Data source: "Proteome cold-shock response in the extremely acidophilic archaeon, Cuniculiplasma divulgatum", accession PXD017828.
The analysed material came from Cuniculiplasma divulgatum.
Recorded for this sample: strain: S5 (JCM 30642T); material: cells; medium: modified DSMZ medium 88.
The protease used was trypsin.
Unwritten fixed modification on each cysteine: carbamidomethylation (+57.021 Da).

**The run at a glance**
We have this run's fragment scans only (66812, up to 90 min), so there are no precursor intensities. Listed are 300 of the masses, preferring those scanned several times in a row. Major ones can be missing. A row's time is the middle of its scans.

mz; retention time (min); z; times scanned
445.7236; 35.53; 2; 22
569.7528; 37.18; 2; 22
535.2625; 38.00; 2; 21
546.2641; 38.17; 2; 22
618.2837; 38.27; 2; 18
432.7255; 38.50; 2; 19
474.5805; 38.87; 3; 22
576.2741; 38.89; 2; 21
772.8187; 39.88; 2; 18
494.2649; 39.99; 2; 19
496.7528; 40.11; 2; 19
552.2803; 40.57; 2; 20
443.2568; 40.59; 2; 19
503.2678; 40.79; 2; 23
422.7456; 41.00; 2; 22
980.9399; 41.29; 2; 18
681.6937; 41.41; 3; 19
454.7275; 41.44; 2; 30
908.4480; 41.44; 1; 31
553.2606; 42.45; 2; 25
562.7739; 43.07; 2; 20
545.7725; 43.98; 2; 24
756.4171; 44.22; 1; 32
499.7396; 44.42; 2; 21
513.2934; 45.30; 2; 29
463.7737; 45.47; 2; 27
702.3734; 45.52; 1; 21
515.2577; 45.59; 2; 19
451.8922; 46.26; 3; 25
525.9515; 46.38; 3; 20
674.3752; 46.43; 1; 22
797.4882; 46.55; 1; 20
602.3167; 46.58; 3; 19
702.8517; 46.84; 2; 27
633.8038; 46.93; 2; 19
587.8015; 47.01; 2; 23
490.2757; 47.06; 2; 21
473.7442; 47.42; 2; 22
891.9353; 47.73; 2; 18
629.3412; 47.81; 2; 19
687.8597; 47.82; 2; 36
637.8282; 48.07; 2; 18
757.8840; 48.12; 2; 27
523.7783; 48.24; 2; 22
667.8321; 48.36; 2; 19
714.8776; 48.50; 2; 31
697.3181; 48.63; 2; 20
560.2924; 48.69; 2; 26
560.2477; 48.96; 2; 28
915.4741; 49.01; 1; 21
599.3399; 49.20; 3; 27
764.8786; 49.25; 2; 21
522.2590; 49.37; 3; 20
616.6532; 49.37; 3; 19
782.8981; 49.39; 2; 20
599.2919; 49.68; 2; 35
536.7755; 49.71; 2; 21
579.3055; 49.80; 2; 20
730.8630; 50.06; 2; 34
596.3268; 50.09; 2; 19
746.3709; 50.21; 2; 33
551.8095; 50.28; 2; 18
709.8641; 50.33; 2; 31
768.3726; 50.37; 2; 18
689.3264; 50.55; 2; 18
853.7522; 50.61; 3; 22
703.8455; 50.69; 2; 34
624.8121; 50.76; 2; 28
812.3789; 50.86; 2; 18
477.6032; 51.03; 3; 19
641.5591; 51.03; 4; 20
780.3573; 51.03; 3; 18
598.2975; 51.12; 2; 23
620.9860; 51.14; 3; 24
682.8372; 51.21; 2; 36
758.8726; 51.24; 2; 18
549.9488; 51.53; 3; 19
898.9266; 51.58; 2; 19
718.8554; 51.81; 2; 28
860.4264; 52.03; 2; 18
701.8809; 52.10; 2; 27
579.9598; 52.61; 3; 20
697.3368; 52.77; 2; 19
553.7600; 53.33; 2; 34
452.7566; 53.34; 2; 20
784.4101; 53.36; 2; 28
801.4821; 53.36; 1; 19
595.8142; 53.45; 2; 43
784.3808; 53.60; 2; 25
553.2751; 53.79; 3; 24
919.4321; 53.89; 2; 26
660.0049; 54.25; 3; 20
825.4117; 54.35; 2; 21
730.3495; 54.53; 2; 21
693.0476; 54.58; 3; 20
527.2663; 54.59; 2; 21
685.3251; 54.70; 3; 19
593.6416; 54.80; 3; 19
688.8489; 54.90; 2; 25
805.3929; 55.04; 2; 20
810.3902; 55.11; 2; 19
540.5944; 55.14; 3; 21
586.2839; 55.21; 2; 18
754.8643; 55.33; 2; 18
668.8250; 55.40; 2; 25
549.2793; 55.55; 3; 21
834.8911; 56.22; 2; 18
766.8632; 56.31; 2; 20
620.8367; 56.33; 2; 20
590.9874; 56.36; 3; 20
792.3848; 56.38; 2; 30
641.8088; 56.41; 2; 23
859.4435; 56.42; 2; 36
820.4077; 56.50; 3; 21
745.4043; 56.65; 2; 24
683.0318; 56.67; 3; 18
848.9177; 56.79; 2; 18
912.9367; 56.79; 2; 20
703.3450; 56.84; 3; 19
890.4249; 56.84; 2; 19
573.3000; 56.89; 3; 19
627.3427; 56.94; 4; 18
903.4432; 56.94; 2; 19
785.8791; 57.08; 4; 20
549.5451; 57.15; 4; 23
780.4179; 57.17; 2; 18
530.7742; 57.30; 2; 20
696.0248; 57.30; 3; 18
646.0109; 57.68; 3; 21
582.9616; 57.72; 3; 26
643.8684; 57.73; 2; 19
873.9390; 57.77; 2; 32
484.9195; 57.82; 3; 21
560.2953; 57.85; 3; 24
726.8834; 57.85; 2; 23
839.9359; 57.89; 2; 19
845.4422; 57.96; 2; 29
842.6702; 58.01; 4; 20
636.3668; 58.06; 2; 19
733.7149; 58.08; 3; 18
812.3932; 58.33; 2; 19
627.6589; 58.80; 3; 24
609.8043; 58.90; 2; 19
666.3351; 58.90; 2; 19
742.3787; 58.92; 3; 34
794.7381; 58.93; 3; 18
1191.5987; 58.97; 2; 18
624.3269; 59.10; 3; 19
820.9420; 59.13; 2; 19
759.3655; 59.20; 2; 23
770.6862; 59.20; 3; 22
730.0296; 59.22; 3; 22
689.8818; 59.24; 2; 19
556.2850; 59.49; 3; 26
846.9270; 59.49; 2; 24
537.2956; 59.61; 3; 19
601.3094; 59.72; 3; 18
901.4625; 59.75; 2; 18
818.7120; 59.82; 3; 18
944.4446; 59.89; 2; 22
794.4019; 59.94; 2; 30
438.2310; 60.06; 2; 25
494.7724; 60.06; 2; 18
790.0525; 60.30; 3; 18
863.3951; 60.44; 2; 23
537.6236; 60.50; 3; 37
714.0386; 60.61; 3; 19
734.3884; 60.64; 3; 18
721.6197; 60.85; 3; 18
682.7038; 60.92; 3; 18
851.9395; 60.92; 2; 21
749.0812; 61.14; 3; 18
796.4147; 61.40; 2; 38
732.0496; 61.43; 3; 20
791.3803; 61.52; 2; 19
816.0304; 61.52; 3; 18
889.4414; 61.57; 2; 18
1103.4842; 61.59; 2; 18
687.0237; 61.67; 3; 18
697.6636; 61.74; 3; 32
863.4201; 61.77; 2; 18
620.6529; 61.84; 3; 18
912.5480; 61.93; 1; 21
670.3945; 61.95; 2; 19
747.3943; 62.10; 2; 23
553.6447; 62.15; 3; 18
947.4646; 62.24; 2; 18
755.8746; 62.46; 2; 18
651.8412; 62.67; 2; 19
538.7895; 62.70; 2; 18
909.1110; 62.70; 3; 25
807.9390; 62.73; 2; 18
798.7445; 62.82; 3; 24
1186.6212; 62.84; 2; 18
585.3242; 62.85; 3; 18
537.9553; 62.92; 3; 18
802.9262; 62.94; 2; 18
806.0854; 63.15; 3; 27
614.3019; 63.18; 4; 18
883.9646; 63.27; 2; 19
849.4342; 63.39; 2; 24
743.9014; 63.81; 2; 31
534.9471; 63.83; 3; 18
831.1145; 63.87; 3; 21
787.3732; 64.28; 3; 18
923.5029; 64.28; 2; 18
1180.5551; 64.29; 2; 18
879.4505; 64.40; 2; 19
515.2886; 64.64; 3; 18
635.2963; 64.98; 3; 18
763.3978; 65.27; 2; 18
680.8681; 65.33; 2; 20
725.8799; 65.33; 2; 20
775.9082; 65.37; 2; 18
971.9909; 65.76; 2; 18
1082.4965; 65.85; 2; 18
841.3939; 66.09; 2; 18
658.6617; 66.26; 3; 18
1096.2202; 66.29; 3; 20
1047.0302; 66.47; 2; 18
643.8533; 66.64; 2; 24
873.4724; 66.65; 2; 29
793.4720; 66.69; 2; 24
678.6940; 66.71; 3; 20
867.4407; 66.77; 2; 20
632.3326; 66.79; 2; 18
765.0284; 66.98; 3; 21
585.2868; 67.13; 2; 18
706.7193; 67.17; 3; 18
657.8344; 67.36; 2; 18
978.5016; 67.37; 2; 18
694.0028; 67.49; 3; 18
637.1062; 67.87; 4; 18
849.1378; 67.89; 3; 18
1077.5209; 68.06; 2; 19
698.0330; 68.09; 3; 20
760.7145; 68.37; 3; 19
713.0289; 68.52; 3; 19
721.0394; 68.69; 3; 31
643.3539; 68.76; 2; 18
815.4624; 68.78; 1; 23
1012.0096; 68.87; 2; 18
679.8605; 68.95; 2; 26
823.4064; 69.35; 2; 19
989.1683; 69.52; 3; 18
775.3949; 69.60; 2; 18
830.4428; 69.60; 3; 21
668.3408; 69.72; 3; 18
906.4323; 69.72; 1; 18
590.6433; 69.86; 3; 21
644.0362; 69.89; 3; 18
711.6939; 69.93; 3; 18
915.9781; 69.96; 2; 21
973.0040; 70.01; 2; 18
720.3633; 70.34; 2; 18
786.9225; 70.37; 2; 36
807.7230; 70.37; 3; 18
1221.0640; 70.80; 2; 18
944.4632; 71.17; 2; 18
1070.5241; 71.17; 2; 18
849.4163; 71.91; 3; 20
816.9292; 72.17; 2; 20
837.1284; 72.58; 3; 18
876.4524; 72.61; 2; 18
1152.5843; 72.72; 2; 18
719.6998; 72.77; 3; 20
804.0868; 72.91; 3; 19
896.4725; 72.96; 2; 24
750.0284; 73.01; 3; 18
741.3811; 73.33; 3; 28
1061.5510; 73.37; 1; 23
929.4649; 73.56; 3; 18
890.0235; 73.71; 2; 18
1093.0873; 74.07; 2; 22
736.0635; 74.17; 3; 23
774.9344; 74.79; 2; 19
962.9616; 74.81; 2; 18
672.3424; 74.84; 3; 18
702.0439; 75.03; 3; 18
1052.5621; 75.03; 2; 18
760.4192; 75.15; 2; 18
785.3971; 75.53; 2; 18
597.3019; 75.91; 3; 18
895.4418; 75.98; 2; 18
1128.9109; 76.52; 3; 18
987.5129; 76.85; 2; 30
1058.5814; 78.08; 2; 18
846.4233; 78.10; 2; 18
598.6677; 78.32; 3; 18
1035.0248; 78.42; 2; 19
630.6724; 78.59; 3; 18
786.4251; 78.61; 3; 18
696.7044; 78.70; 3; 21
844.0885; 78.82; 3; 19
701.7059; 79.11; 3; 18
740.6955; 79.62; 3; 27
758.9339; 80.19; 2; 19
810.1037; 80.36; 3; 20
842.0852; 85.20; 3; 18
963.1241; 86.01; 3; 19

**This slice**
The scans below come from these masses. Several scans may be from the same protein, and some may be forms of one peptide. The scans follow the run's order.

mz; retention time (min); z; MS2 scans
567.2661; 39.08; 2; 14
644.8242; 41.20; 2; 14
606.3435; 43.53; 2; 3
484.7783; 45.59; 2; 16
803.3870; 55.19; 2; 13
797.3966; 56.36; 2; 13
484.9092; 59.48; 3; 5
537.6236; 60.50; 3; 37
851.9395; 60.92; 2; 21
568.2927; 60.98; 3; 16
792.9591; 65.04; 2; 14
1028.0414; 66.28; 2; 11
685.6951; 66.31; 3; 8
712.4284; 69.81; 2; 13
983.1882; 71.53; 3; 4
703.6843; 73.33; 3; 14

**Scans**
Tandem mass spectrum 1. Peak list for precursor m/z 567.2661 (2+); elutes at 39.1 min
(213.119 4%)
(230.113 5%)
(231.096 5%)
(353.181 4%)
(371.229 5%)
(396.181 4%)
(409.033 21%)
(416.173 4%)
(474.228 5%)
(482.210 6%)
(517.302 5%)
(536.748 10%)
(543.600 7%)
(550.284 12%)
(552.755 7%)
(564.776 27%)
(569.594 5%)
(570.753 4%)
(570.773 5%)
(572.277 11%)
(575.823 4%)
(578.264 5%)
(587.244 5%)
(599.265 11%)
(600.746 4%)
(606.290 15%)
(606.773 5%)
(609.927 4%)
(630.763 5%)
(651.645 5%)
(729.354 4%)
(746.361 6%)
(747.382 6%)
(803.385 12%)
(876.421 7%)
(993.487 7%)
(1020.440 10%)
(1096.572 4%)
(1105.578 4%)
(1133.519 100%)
Fragment assignments: y7 746.361 | y8 +G 803.385 | y9++ +C 482.210 | y10 +G 1020.440 | precursor 1133.519
First choice: IGCGPCGLGSR, probability 0.90
From: aminomethyltransferase (CSP5_2011, A0A1N5WVQ8)

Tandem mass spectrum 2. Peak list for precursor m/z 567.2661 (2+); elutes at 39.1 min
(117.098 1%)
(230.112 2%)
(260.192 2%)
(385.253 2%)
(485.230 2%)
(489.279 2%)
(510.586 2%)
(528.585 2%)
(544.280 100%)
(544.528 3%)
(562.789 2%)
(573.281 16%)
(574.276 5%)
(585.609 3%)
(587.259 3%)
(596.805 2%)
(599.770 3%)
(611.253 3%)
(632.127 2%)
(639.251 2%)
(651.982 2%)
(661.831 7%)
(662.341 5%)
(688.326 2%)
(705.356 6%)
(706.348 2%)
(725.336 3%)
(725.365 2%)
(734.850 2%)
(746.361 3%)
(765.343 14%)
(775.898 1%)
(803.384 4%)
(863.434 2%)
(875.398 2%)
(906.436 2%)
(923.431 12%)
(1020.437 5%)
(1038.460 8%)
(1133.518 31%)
Same precursor as scan 1 and at about the same time. The peaks in common include that scan's y7, y8 and y10.
Fragment assignments: y5 489.279 | y7 +PC 746.361 | y8 +G 803.384 | y10 +GC 1020.437 | precursor 1133.518
First choice: IGCGPCGLGSR, probability 0.90
From: aminomethyltransferase (CSP5_2011, A0A1N5WVQ8)

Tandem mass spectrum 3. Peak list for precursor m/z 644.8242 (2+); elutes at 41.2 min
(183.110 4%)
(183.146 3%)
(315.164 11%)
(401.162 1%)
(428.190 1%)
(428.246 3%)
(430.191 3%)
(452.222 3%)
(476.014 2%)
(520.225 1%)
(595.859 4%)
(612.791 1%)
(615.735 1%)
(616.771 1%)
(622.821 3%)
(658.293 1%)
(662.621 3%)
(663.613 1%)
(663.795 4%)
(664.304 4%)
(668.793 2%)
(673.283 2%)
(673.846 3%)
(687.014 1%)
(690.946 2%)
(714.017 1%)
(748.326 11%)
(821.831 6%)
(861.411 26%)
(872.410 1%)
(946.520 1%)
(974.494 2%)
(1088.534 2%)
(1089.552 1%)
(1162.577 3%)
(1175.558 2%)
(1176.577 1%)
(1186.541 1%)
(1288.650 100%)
Fragment assignments: y6 748.326 | y7 +I 861.411 | y8 +I 974.494 | y9 +N 1088.534 | y10 +S 1175.558 | b3 +LSN 315.164 | b4 +I 428.246 | b2-H2O 183.110 | precursor 1288.650
First choice: LSNIINNESER, probability 0.99
From: DNA topoisomerase (ATP-hydrolyzing) (CPM_0589, A0A1N5TKH0)

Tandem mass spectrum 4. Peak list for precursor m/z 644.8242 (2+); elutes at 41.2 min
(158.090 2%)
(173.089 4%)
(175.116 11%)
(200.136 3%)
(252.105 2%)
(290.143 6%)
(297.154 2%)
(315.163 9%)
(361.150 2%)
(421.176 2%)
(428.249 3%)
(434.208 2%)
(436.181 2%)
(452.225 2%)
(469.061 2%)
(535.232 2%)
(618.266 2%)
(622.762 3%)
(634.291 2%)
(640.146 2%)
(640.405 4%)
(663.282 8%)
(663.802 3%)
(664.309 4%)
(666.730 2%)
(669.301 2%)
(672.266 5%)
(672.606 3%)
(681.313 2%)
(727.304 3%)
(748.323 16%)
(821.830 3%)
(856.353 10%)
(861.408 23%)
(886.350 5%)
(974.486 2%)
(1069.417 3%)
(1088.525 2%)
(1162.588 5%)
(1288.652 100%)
The same precursor as scan 3 and at about the same time. The peaks in common include scan 3's b3, b4, y6, y7, y8 and y9.
Fragment assignments: y1 +R 175.116 | y5 634.291 | y6 +N 748.323 | y7 +I 861.408 | y8 +I 974.486 | y9 +N 1088.525 | b3 +LSN 315.163 | b4 +I 428.249 | y1-NH3 158.090 | b3-H2O 297.154 | precursor 1288.652
First choice: LSNIINNESER, probability 0.99
From: DNA topoisomerase (ATP-hydrolyzing) (CPM_0589, A0A1N5TKH0)

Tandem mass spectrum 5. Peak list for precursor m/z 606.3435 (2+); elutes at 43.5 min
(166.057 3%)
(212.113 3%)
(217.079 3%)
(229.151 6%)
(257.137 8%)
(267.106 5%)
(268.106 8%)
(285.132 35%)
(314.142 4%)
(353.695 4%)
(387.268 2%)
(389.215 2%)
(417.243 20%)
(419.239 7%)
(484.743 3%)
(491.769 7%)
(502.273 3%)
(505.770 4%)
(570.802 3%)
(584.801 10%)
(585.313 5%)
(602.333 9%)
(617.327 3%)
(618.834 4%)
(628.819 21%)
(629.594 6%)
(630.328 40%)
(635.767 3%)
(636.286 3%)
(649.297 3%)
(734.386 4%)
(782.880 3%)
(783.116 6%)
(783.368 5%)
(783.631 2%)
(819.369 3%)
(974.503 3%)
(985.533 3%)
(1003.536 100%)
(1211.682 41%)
Fragment assignments: y3 +EIR 417.243 | y7-NH3++ 419.239 | b7-H2O++ 389.215 | precursor 1211.682
First choice: SRNPVLQEIR, probability 0.25 / another sequence or form, probability 0.75
From: Nucleoside-triphosphatase CPM_1188 (CPM_1188, A0A1N5V2H7), if the peptide is right

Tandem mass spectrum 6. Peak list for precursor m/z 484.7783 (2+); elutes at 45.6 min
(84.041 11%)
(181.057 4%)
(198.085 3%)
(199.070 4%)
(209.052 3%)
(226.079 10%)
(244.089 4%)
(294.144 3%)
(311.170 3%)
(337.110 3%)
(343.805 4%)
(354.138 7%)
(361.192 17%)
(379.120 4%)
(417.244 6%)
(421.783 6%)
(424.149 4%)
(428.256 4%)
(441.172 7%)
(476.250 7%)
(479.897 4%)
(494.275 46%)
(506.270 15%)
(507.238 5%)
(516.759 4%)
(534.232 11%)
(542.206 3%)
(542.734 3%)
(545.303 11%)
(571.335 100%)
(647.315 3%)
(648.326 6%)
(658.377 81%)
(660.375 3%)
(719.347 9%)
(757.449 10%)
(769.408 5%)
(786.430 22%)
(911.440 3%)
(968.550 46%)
Fragment assignments: y3 +EIR 417.244 | y4 +Q 545.303 | y5 +L 658.377 | y6 +V 757.449 | b3 +NPV 311.170 | b3-NH3 294.144 | precursor 968.550
First choice: NPVLQEIR, probability 0.99
From: Nucleoside-triphosphatase CPM_1188 (CPM_1188, A0A1N5V2H7)

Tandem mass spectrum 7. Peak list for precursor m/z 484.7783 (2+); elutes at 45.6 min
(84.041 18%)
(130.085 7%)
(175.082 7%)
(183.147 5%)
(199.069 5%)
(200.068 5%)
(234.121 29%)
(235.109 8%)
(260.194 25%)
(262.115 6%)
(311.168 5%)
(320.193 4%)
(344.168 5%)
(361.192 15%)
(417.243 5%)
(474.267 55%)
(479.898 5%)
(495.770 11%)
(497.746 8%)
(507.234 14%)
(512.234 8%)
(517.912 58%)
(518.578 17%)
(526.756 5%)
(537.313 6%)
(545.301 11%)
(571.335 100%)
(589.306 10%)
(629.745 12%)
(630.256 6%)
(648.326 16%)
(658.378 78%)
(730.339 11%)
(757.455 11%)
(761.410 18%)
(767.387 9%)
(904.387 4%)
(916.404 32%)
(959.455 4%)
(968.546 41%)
Same precursor as scan 6 and at about the same time. Recurring here: scan 6's b3, y3, y4, y5 and y6.
Fragment assignments: y3 +EIR 417.243 | y4 +Q 545.301 | y5 +L 658.378 | y6 +V 757.455 | b3 +NPV 311.168 | precursor 968.546
First choice: NPVLQEIR, probability 0.99
From: Nucleoside-triphosphatase CPM_1188 (CPM_1188, A0A1N5V2H7)

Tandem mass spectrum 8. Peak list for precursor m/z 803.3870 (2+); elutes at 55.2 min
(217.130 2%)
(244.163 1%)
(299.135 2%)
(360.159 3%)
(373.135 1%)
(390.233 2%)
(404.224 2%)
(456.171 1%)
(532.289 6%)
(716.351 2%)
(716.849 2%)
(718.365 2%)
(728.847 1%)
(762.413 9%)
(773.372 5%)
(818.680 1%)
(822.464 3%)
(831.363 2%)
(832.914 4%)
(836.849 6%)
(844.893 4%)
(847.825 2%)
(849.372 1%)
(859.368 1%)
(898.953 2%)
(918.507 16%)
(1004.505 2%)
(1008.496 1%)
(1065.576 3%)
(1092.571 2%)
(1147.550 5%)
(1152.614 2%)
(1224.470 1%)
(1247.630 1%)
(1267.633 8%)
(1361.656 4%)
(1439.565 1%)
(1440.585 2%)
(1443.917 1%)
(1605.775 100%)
Fragment assignments: y4 390.233 | y11 1147.550 | y13 +DV 1361.656 | b3 +LMD 360.159 | precursor 1605.775
First choice: LMDVGEDDEVISVGK, probability 0.90
From: DNA topoisomerase (ATP-hydrolyzing) (CPM_0589, A0A1N5TKH0)

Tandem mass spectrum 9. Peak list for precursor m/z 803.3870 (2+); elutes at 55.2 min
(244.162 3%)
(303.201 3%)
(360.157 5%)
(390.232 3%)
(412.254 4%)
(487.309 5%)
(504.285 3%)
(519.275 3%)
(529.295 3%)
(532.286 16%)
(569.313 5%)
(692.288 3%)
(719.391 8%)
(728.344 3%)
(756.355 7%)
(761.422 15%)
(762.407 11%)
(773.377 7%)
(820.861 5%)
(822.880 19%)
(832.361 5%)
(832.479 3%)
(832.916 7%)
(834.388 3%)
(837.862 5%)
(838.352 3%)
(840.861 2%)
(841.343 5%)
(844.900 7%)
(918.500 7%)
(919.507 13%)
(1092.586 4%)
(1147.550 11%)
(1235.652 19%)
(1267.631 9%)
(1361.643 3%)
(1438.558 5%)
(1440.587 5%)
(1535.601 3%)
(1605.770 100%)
The same precursor as scan 8 and at about the same time. The peaks in common include scan 8's b3, y4, y11 and y13.
Fragment assignments: y3 +VGK 303.201 | y4 +S 390.232 | y11 1147.550 | y13 +DV 1361.643 | b3 +LMD 360.157 | precursor 1605.770
First choice: LMDVGEDDEVISVGK, probability 0.90
From: DNA topoisomerase (ATP-hydrolyzing) (CPM_0589, A0A1N5TKH0)

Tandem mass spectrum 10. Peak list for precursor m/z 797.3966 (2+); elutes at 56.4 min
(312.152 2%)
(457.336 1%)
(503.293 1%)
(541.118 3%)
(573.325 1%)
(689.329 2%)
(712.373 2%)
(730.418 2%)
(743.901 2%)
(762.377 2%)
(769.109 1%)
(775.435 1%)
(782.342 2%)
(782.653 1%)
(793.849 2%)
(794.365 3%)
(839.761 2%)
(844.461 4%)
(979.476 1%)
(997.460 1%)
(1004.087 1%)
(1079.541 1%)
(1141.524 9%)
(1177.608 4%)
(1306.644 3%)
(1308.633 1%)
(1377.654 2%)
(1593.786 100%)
Fragment assignments: y5 503.293 | y7 +IN 730.418 | y8 +N 844.461 | y12 1306.644 | precursor 1593.786
First choice: TSVEDFANINSAGIR, probability 0.90
From: DNA topoisomerase (ATP-hydrolyzing) (CPM_0589, A0A1N5TKH0)

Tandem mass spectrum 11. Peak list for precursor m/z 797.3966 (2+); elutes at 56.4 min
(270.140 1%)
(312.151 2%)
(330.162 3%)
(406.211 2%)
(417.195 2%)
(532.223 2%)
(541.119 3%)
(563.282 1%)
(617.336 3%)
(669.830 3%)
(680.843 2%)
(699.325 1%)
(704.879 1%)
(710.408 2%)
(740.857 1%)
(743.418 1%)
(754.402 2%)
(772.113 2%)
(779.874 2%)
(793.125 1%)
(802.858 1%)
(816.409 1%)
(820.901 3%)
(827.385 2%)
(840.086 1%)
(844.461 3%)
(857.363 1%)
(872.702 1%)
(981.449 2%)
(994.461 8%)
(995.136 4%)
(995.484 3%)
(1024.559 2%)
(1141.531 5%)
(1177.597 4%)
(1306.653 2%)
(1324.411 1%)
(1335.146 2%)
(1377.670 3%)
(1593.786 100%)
Fragment assignments: y6 617.336 | y8 +NI 844.461 | y11 +DFA 1177.597 | b4 417.195 | b5 +D 532.223 | b3-H2O 270.140 | precursor 1593.786
First choice: TSVEDFANINSAGIR, probability 0.90
From: DNA topoisomerase (ATP-hydrolyzing) (CPM_0589, A0A1N5TKH0)

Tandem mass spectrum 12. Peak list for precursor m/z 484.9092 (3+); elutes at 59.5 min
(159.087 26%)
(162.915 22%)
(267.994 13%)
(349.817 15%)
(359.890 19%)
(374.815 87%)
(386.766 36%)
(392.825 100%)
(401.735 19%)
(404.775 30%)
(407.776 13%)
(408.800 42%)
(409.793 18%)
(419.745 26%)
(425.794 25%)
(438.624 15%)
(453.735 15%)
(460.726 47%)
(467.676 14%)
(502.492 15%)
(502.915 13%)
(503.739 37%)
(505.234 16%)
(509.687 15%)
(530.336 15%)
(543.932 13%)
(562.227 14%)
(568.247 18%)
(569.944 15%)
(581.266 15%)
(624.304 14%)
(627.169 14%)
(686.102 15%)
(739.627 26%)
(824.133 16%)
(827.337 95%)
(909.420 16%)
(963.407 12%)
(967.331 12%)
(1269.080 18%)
Fragment assignments: no assignments
First choice: unidentified

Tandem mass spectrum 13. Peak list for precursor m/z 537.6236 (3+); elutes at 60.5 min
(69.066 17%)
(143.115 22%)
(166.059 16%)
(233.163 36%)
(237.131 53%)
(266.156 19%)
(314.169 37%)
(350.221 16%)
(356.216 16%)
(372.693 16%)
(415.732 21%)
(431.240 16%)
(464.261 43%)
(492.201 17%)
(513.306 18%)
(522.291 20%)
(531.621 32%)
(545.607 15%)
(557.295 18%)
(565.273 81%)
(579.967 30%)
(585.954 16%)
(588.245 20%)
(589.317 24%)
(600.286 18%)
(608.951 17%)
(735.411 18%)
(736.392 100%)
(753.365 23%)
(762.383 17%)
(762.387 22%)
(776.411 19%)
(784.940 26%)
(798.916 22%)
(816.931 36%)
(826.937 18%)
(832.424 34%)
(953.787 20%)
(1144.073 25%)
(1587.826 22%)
Fragment assignments: no assignments
First choice: no peptide assigned

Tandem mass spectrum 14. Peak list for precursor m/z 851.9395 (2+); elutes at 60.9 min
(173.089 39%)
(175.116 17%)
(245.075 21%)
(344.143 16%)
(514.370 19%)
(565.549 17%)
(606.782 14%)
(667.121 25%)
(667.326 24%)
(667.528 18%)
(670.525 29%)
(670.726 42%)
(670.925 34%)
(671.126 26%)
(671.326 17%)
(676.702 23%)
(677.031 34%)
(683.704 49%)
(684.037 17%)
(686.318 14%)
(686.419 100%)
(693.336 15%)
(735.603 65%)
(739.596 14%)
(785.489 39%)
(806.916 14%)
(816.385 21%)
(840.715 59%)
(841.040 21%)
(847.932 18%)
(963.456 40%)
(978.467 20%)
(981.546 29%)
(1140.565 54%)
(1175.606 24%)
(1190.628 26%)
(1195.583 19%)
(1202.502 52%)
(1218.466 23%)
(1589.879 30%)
Fragment assignments: y1 +R 175.116 | y5 693.336 | y8 +GEV 978.467 | y10 +LV 1190.628
First choice: EVQGVLVGEVFEQNR, probability 0.90
From: Nucleoside-triphosphatase CPM_1188 (CPM_1188, A0A1N5V2H7)

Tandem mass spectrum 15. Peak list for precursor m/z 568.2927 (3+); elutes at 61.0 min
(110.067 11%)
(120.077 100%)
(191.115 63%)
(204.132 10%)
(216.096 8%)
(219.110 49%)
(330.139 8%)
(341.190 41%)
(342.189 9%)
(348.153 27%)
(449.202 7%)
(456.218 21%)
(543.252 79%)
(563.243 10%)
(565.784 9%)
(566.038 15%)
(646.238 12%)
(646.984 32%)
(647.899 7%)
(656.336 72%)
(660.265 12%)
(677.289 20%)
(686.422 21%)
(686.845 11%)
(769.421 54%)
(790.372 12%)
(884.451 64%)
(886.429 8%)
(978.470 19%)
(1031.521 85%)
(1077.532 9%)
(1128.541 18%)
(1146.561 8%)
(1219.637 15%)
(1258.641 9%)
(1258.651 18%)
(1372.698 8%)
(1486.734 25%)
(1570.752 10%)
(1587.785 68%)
Fragment assignments: y8 978.470 | y9 +V 1077.532
First choice: EVQGVLVGEVFEQNR, probability 0.60 / another sequence or form, probability 0.40
From: Nucleoside-triphosphatase CPM_1188 (CPM_1188, A0A1N5V2H7), if the peptide is right

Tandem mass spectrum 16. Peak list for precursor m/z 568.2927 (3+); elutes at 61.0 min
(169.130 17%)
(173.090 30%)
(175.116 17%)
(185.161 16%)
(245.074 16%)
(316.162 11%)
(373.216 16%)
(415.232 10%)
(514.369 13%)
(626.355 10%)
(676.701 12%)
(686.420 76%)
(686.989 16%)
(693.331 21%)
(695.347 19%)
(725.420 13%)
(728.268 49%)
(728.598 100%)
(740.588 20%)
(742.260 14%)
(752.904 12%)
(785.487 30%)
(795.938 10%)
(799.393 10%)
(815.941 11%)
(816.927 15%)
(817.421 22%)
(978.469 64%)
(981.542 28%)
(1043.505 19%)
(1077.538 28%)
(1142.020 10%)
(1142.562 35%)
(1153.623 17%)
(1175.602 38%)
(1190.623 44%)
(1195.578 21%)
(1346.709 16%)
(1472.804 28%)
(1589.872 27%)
Same neutral mass as scan 14, at another charge and at about the same time. The peaks in common include that scan's y1, y5, y8 and y10.
Fragment assignments: y1 +R 175.116 | y5 693.331 | y8 +GEV 978.469 | y9 +V 1077.538 | y10 +L 1190.623 | y12 +GV 1346.709 | b6 626.355 | b7 +V 725.420
First choice: EVQGVLVGEVFEQNR, probability 0.90
From: Nucleoside-triphosphatase CPM_1188 (CPM_1188, A0A1N5V2H7)

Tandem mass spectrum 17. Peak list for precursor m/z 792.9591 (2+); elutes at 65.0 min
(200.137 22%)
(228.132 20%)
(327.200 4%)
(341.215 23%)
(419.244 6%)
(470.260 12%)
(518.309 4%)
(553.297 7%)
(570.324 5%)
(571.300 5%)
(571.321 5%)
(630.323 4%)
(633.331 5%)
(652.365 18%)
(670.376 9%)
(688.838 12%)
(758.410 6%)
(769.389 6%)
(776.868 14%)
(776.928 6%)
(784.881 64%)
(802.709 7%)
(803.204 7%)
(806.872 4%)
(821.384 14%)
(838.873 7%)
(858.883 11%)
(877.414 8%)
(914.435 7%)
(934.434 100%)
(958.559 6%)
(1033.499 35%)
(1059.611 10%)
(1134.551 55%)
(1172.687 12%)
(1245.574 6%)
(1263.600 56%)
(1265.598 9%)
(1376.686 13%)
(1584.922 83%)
Fragment assignments: y10 958.559 | y11 +T 1059.611 | y12 +I 1172.687 | precursor 1584.922
First choice: EIGIITSGSISPILGK, probability 0.60 / another sequence or form, probability 0.40
From: aminomethyltransferase (CSP5_2011, A0A1N5WVQ8), if the peptide is right

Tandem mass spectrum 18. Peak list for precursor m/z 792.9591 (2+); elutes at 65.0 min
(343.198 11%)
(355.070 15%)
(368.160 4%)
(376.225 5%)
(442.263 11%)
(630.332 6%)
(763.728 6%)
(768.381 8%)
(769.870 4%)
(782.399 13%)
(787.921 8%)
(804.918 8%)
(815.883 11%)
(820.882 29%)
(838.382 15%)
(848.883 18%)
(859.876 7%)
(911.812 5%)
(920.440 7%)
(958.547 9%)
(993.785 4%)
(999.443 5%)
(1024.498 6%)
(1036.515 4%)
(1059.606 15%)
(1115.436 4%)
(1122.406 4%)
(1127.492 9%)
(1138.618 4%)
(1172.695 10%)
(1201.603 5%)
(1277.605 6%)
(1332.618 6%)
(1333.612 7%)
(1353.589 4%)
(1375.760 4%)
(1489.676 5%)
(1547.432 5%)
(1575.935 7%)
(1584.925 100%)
Fragment assignments: y10 958.547 | y11 +T 1059.606 | y12 +I 1172.695 | precursor 1584.925
First choice: EIGIITSGSISPILGK, probability 0.60 / another sequence or form, probability 0.40
From: aminomethyltransferase (CSP5_2011, A0A1N5WVQ8), if the peptide is right

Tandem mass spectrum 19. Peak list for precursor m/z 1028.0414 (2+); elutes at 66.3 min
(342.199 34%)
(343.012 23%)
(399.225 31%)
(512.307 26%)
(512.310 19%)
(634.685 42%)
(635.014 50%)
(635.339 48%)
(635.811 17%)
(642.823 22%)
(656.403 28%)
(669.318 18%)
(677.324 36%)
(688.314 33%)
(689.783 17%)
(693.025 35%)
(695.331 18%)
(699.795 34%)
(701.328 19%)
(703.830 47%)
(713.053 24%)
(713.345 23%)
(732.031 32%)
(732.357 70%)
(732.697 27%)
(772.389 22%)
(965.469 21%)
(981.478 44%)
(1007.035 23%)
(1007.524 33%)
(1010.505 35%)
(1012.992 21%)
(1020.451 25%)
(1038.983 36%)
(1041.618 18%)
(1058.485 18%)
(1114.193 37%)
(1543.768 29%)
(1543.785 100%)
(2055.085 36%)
Fragment assignments: y13 1543.785 | y13++ 772.389 | b4 399.225 | b5 +I 512.307 | precursor 2055.085
First choice: IVDAIPVNENDEIIIMTR, probability 0.60 / another sequence or form, probability 0.40
From: DNA topoisomerase (ATP-hydrolyzing) (CPM_0589, A0A1N5TKH0), if the peptide is right

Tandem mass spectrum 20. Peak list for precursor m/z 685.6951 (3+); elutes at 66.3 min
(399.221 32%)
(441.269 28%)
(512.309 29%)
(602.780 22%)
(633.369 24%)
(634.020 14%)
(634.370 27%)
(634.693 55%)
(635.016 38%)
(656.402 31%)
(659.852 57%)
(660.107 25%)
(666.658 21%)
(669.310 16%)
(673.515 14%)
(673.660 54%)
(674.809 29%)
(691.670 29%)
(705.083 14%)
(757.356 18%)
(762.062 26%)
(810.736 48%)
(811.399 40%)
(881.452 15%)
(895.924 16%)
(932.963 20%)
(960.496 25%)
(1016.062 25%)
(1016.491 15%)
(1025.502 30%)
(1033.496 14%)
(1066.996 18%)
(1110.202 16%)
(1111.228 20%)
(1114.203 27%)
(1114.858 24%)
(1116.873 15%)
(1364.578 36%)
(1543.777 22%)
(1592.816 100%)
Fragment assignments: y5 633.369 | y13 1543.777 | b4 399.221 | b5 +I 512.309
First choice: IVDAIPVNENDEIIIMTR, probability 0.60 / another sequence or form, probability 0.40
From: DNA topoisomerase (ATP-hydrolyzing) (CPM_0589, A0A1N5TKH0), if the peptide is right

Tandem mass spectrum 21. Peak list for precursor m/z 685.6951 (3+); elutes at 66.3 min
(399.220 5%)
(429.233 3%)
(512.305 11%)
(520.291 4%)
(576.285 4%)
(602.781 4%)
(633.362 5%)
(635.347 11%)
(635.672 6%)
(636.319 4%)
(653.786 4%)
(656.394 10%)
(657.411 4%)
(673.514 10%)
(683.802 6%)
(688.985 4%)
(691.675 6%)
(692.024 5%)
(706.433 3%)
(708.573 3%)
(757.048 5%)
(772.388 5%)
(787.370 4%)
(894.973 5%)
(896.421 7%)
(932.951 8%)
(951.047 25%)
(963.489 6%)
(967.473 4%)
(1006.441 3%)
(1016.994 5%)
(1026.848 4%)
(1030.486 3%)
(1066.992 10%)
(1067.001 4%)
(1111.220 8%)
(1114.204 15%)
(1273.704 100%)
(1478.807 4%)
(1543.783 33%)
Fragment assignments: y4 520.291 | y5 +I 633.362 | y13 1543.783 | y13++ 772.388 | b4 399.220 | b5 +I 512.305
First choice: IVDAIPVNENDEIIIMTR, probability 0.60 / another sequence or form, probability 0.40
From: DNA topoisomerase (ATP-hydrolyzing) (CPM_0589, A0A1N5TKH0), if the peptide is right

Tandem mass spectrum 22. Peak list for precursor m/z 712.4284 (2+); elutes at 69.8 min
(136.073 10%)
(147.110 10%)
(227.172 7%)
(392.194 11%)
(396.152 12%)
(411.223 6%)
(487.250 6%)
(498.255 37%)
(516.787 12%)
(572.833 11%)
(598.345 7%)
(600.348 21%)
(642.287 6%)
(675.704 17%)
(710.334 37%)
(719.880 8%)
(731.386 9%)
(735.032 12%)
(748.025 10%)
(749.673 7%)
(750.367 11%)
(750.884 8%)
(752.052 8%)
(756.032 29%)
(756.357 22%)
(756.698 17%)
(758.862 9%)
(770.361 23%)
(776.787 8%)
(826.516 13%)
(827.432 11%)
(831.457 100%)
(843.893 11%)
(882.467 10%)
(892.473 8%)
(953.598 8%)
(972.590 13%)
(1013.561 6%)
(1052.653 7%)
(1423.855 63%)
Fragment assignments: y5 600.348 | y7 +LI 826.516 | b2 +LL 227.172 | b5 +EEI 598.345 | precursor 1423.855
First choice: LLEEILIPSLQR, probability 0.90
From: Nucleoside-triphosphatase CPM_1188 (CPM_1188, A0A1N5V2H7)

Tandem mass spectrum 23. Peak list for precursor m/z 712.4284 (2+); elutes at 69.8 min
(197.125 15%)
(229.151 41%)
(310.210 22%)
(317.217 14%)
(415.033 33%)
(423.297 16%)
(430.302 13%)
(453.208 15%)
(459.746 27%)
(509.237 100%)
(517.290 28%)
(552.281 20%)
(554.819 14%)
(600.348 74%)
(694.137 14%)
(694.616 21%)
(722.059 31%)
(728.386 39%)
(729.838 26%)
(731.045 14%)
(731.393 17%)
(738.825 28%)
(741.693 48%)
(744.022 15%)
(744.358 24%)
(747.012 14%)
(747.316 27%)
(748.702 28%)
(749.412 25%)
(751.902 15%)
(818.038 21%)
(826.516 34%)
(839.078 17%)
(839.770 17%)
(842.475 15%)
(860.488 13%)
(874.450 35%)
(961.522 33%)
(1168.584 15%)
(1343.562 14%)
Fragment assignments: y5 600.348 | y7 +LI 826.516
First choice: LLEEILIPSLQR, probability 0.60 / another sequence or form, probability 0.40
From: Nucleoside-triphosphatase CPM_1188 (CPM_1188, A0A1N5V2H7), if the peptide is right

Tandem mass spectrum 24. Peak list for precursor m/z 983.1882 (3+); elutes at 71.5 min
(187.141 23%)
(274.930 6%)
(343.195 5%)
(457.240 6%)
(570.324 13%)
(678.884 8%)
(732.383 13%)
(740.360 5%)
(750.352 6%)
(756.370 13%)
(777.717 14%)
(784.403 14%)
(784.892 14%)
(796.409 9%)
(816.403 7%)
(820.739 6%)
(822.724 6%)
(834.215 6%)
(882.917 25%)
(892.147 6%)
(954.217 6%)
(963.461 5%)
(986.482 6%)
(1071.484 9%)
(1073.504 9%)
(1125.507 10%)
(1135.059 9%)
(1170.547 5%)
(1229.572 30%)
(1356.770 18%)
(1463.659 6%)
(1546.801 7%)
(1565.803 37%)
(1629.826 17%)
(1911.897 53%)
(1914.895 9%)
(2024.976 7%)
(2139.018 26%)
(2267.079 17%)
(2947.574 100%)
Fragment assignments: y12 1356.770 | y12++ 678.884 | b15++ 796.409 | precursor 2947.574
First choice: VQIGGHVNLSEDQTIPVEESVIILTEK, probability 0.60 / another sequence or form, probability 0.40
From: DNA topoisomerase (ATP-hydrolyzing) (CPM_0589, A0A1N5TKH0), if the peptide is right

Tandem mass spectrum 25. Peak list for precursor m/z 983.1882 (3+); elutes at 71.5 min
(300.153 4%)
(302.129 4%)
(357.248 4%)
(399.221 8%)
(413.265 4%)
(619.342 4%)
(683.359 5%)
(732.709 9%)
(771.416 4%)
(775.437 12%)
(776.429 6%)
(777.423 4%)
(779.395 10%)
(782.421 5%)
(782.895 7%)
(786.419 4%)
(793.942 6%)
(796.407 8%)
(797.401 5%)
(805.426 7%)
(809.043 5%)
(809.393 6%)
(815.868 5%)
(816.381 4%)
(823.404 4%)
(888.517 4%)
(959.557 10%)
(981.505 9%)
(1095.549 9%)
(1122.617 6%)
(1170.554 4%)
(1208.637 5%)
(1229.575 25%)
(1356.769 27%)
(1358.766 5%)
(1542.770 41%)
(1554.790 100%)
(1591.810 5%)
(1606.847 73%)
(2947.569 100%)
Fragment assignments: y12 1356.769 | b8 805.426 | b15 1591.810 | b15++ 796.407 | y14-NH3++ 777.423 | precursor 2947.569
First choice: VQIGGHVNLSEDQTIPVEESVIILTEK, probability 0.60 / another sequence or form, probability 0.40
From: DNA topoisomerase (ATP-hydrolyzing) (CPM_0589, A0A1N5TKH0), if the peptide is right

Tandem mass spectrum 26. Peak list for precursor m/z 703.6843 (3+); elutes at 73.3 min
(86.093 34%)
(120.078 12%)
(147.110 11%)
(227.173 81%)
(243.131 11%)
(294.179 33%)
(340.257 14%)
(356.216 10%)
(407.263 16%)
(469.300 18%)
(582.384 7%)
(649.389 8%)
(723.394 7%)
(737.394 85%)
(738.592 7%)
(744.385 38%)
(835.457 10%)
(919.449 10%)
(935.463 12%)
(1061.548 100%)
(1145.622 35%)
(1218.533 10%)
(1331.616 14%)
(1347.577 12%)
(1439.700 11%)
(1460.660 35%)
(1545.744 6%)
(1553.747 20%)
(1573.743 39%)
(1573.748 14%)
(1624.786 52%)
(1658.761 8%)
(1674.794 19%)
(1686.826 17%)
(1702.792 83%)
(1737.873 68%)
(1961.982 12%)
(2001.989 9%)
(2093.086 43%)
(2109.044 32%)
Fragment assignments: no assignments
First choice: not identified

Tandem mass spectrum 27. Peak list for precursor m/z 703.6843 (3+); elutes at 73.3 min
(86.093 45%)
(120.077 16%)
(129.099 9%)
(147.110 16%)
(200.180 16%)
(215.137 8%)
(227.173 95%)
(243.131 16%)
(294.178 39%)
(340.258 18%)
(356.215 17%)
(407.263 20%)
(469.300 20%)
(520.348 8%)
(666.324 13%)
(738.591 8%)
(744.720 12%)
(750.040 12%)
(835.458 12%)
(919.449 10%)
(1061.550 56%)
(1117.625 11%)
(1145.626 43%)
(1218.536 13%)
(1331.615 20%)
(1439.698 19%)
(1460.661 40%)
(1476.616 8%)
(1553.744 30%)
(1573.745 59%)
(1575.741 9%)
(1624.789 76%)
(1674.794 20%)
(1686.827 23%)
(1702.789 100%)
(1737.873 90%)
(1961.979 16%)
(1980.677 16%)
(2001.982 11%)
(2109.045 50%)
Fragment assignments: no assignments
First choice: no confident match

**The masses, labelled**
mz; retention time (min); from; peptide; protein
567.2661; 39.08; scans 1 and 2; IGCGPCGLGSR; aminomethyltransferase (A0A1N5WVQ8)
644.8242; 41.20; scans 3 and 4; LSNIINNESER; DNA topoisomerase (ATP-hydrolyzing) (A0A1N5TKH0)
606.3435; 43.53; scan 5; SRNPVLQEIR (only a guess); Nucleoside-triphosphatase CPM_1188 (A0A1N5V2H7), if the peptide is right
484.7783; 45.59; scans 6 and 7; NPVLQEIR; Nucleoside-triphosphatase CPM_1188 (A0A1N5V2H7)
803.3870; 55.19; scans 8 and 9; LMDVGEDDEVISVGK; DNA topoisomerase (ATP-hydrolyzing) (A0A1N5TKH0)
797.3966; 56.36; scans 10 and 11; TSVEDFANINSAGIR; DNA topoisomerase (ATP-hydrolyzing) (A0A1N5TKH0)
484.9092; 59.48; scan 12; no label; -
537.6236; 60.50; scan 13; no label; -
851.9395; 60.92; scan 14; EVQGVLVGEVFEQNR; Nucleoside-triphosphatase CPM_1188 (A0A1N5V2H7)
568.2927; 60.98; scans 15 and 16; EVQGVLVGEVFEQNR; Nucleoside-triphosphatase CPM_1188 (A0A1N5V2H7)
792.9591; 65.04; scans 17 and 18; EIGIITSGSISPILGK (uncertain); aminomethyltransferase (A0A1N5WVQ8), if the peptide is right
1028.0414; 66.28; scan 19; IVDAIPVNENDEIIIMTR (uncertain); DNA topoisomerase (ATP-hydrolyzing) (A0A1N5TKH0), if the peptide is right
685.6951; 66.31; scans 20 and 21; IVDAIPVNENDEIIIMTR (uncertain); DNA topoisomerase (ATP-hydrolyzing) (A0A1N5TKH0), if the peptide is right
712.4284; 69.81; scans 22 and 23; LLEEILIPSLQR; Nucleoside-triphosphatase CPM_1188 (A0A1N5V2H7)
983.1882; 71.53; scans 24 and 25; VQIGGHVNLSEDQTIPVEESVIILTEK (uncertain); DNA topoisomerase (ATP-hydrolyzing) (A0A1N5TKH0), if the peptide is right
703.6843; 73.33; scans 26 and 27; no label; -

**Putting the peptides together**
- Scans 3, 4, 8, 9, 10 and 11: 3 peptides of DNA topoisomerase (ATP-hydrolyzing) (CPM_0589, A0A1N5TKH0). These scans cover residues 442-452, 611-625 and 777-791 of its 796 residues. Scans 19, 20, 21, 24 and 25 may belong here too.
- Scans 6, 7, 14, 16 and 22: 3 peptides of Nucleoside-triphosphatase CPM_1188 (CPM_1188, A0A1N5V2H7). These scans cover residues 32-46, 83-94 and 141-148 of its 180 residues. Scans 5, 15 and 23 may belong here too.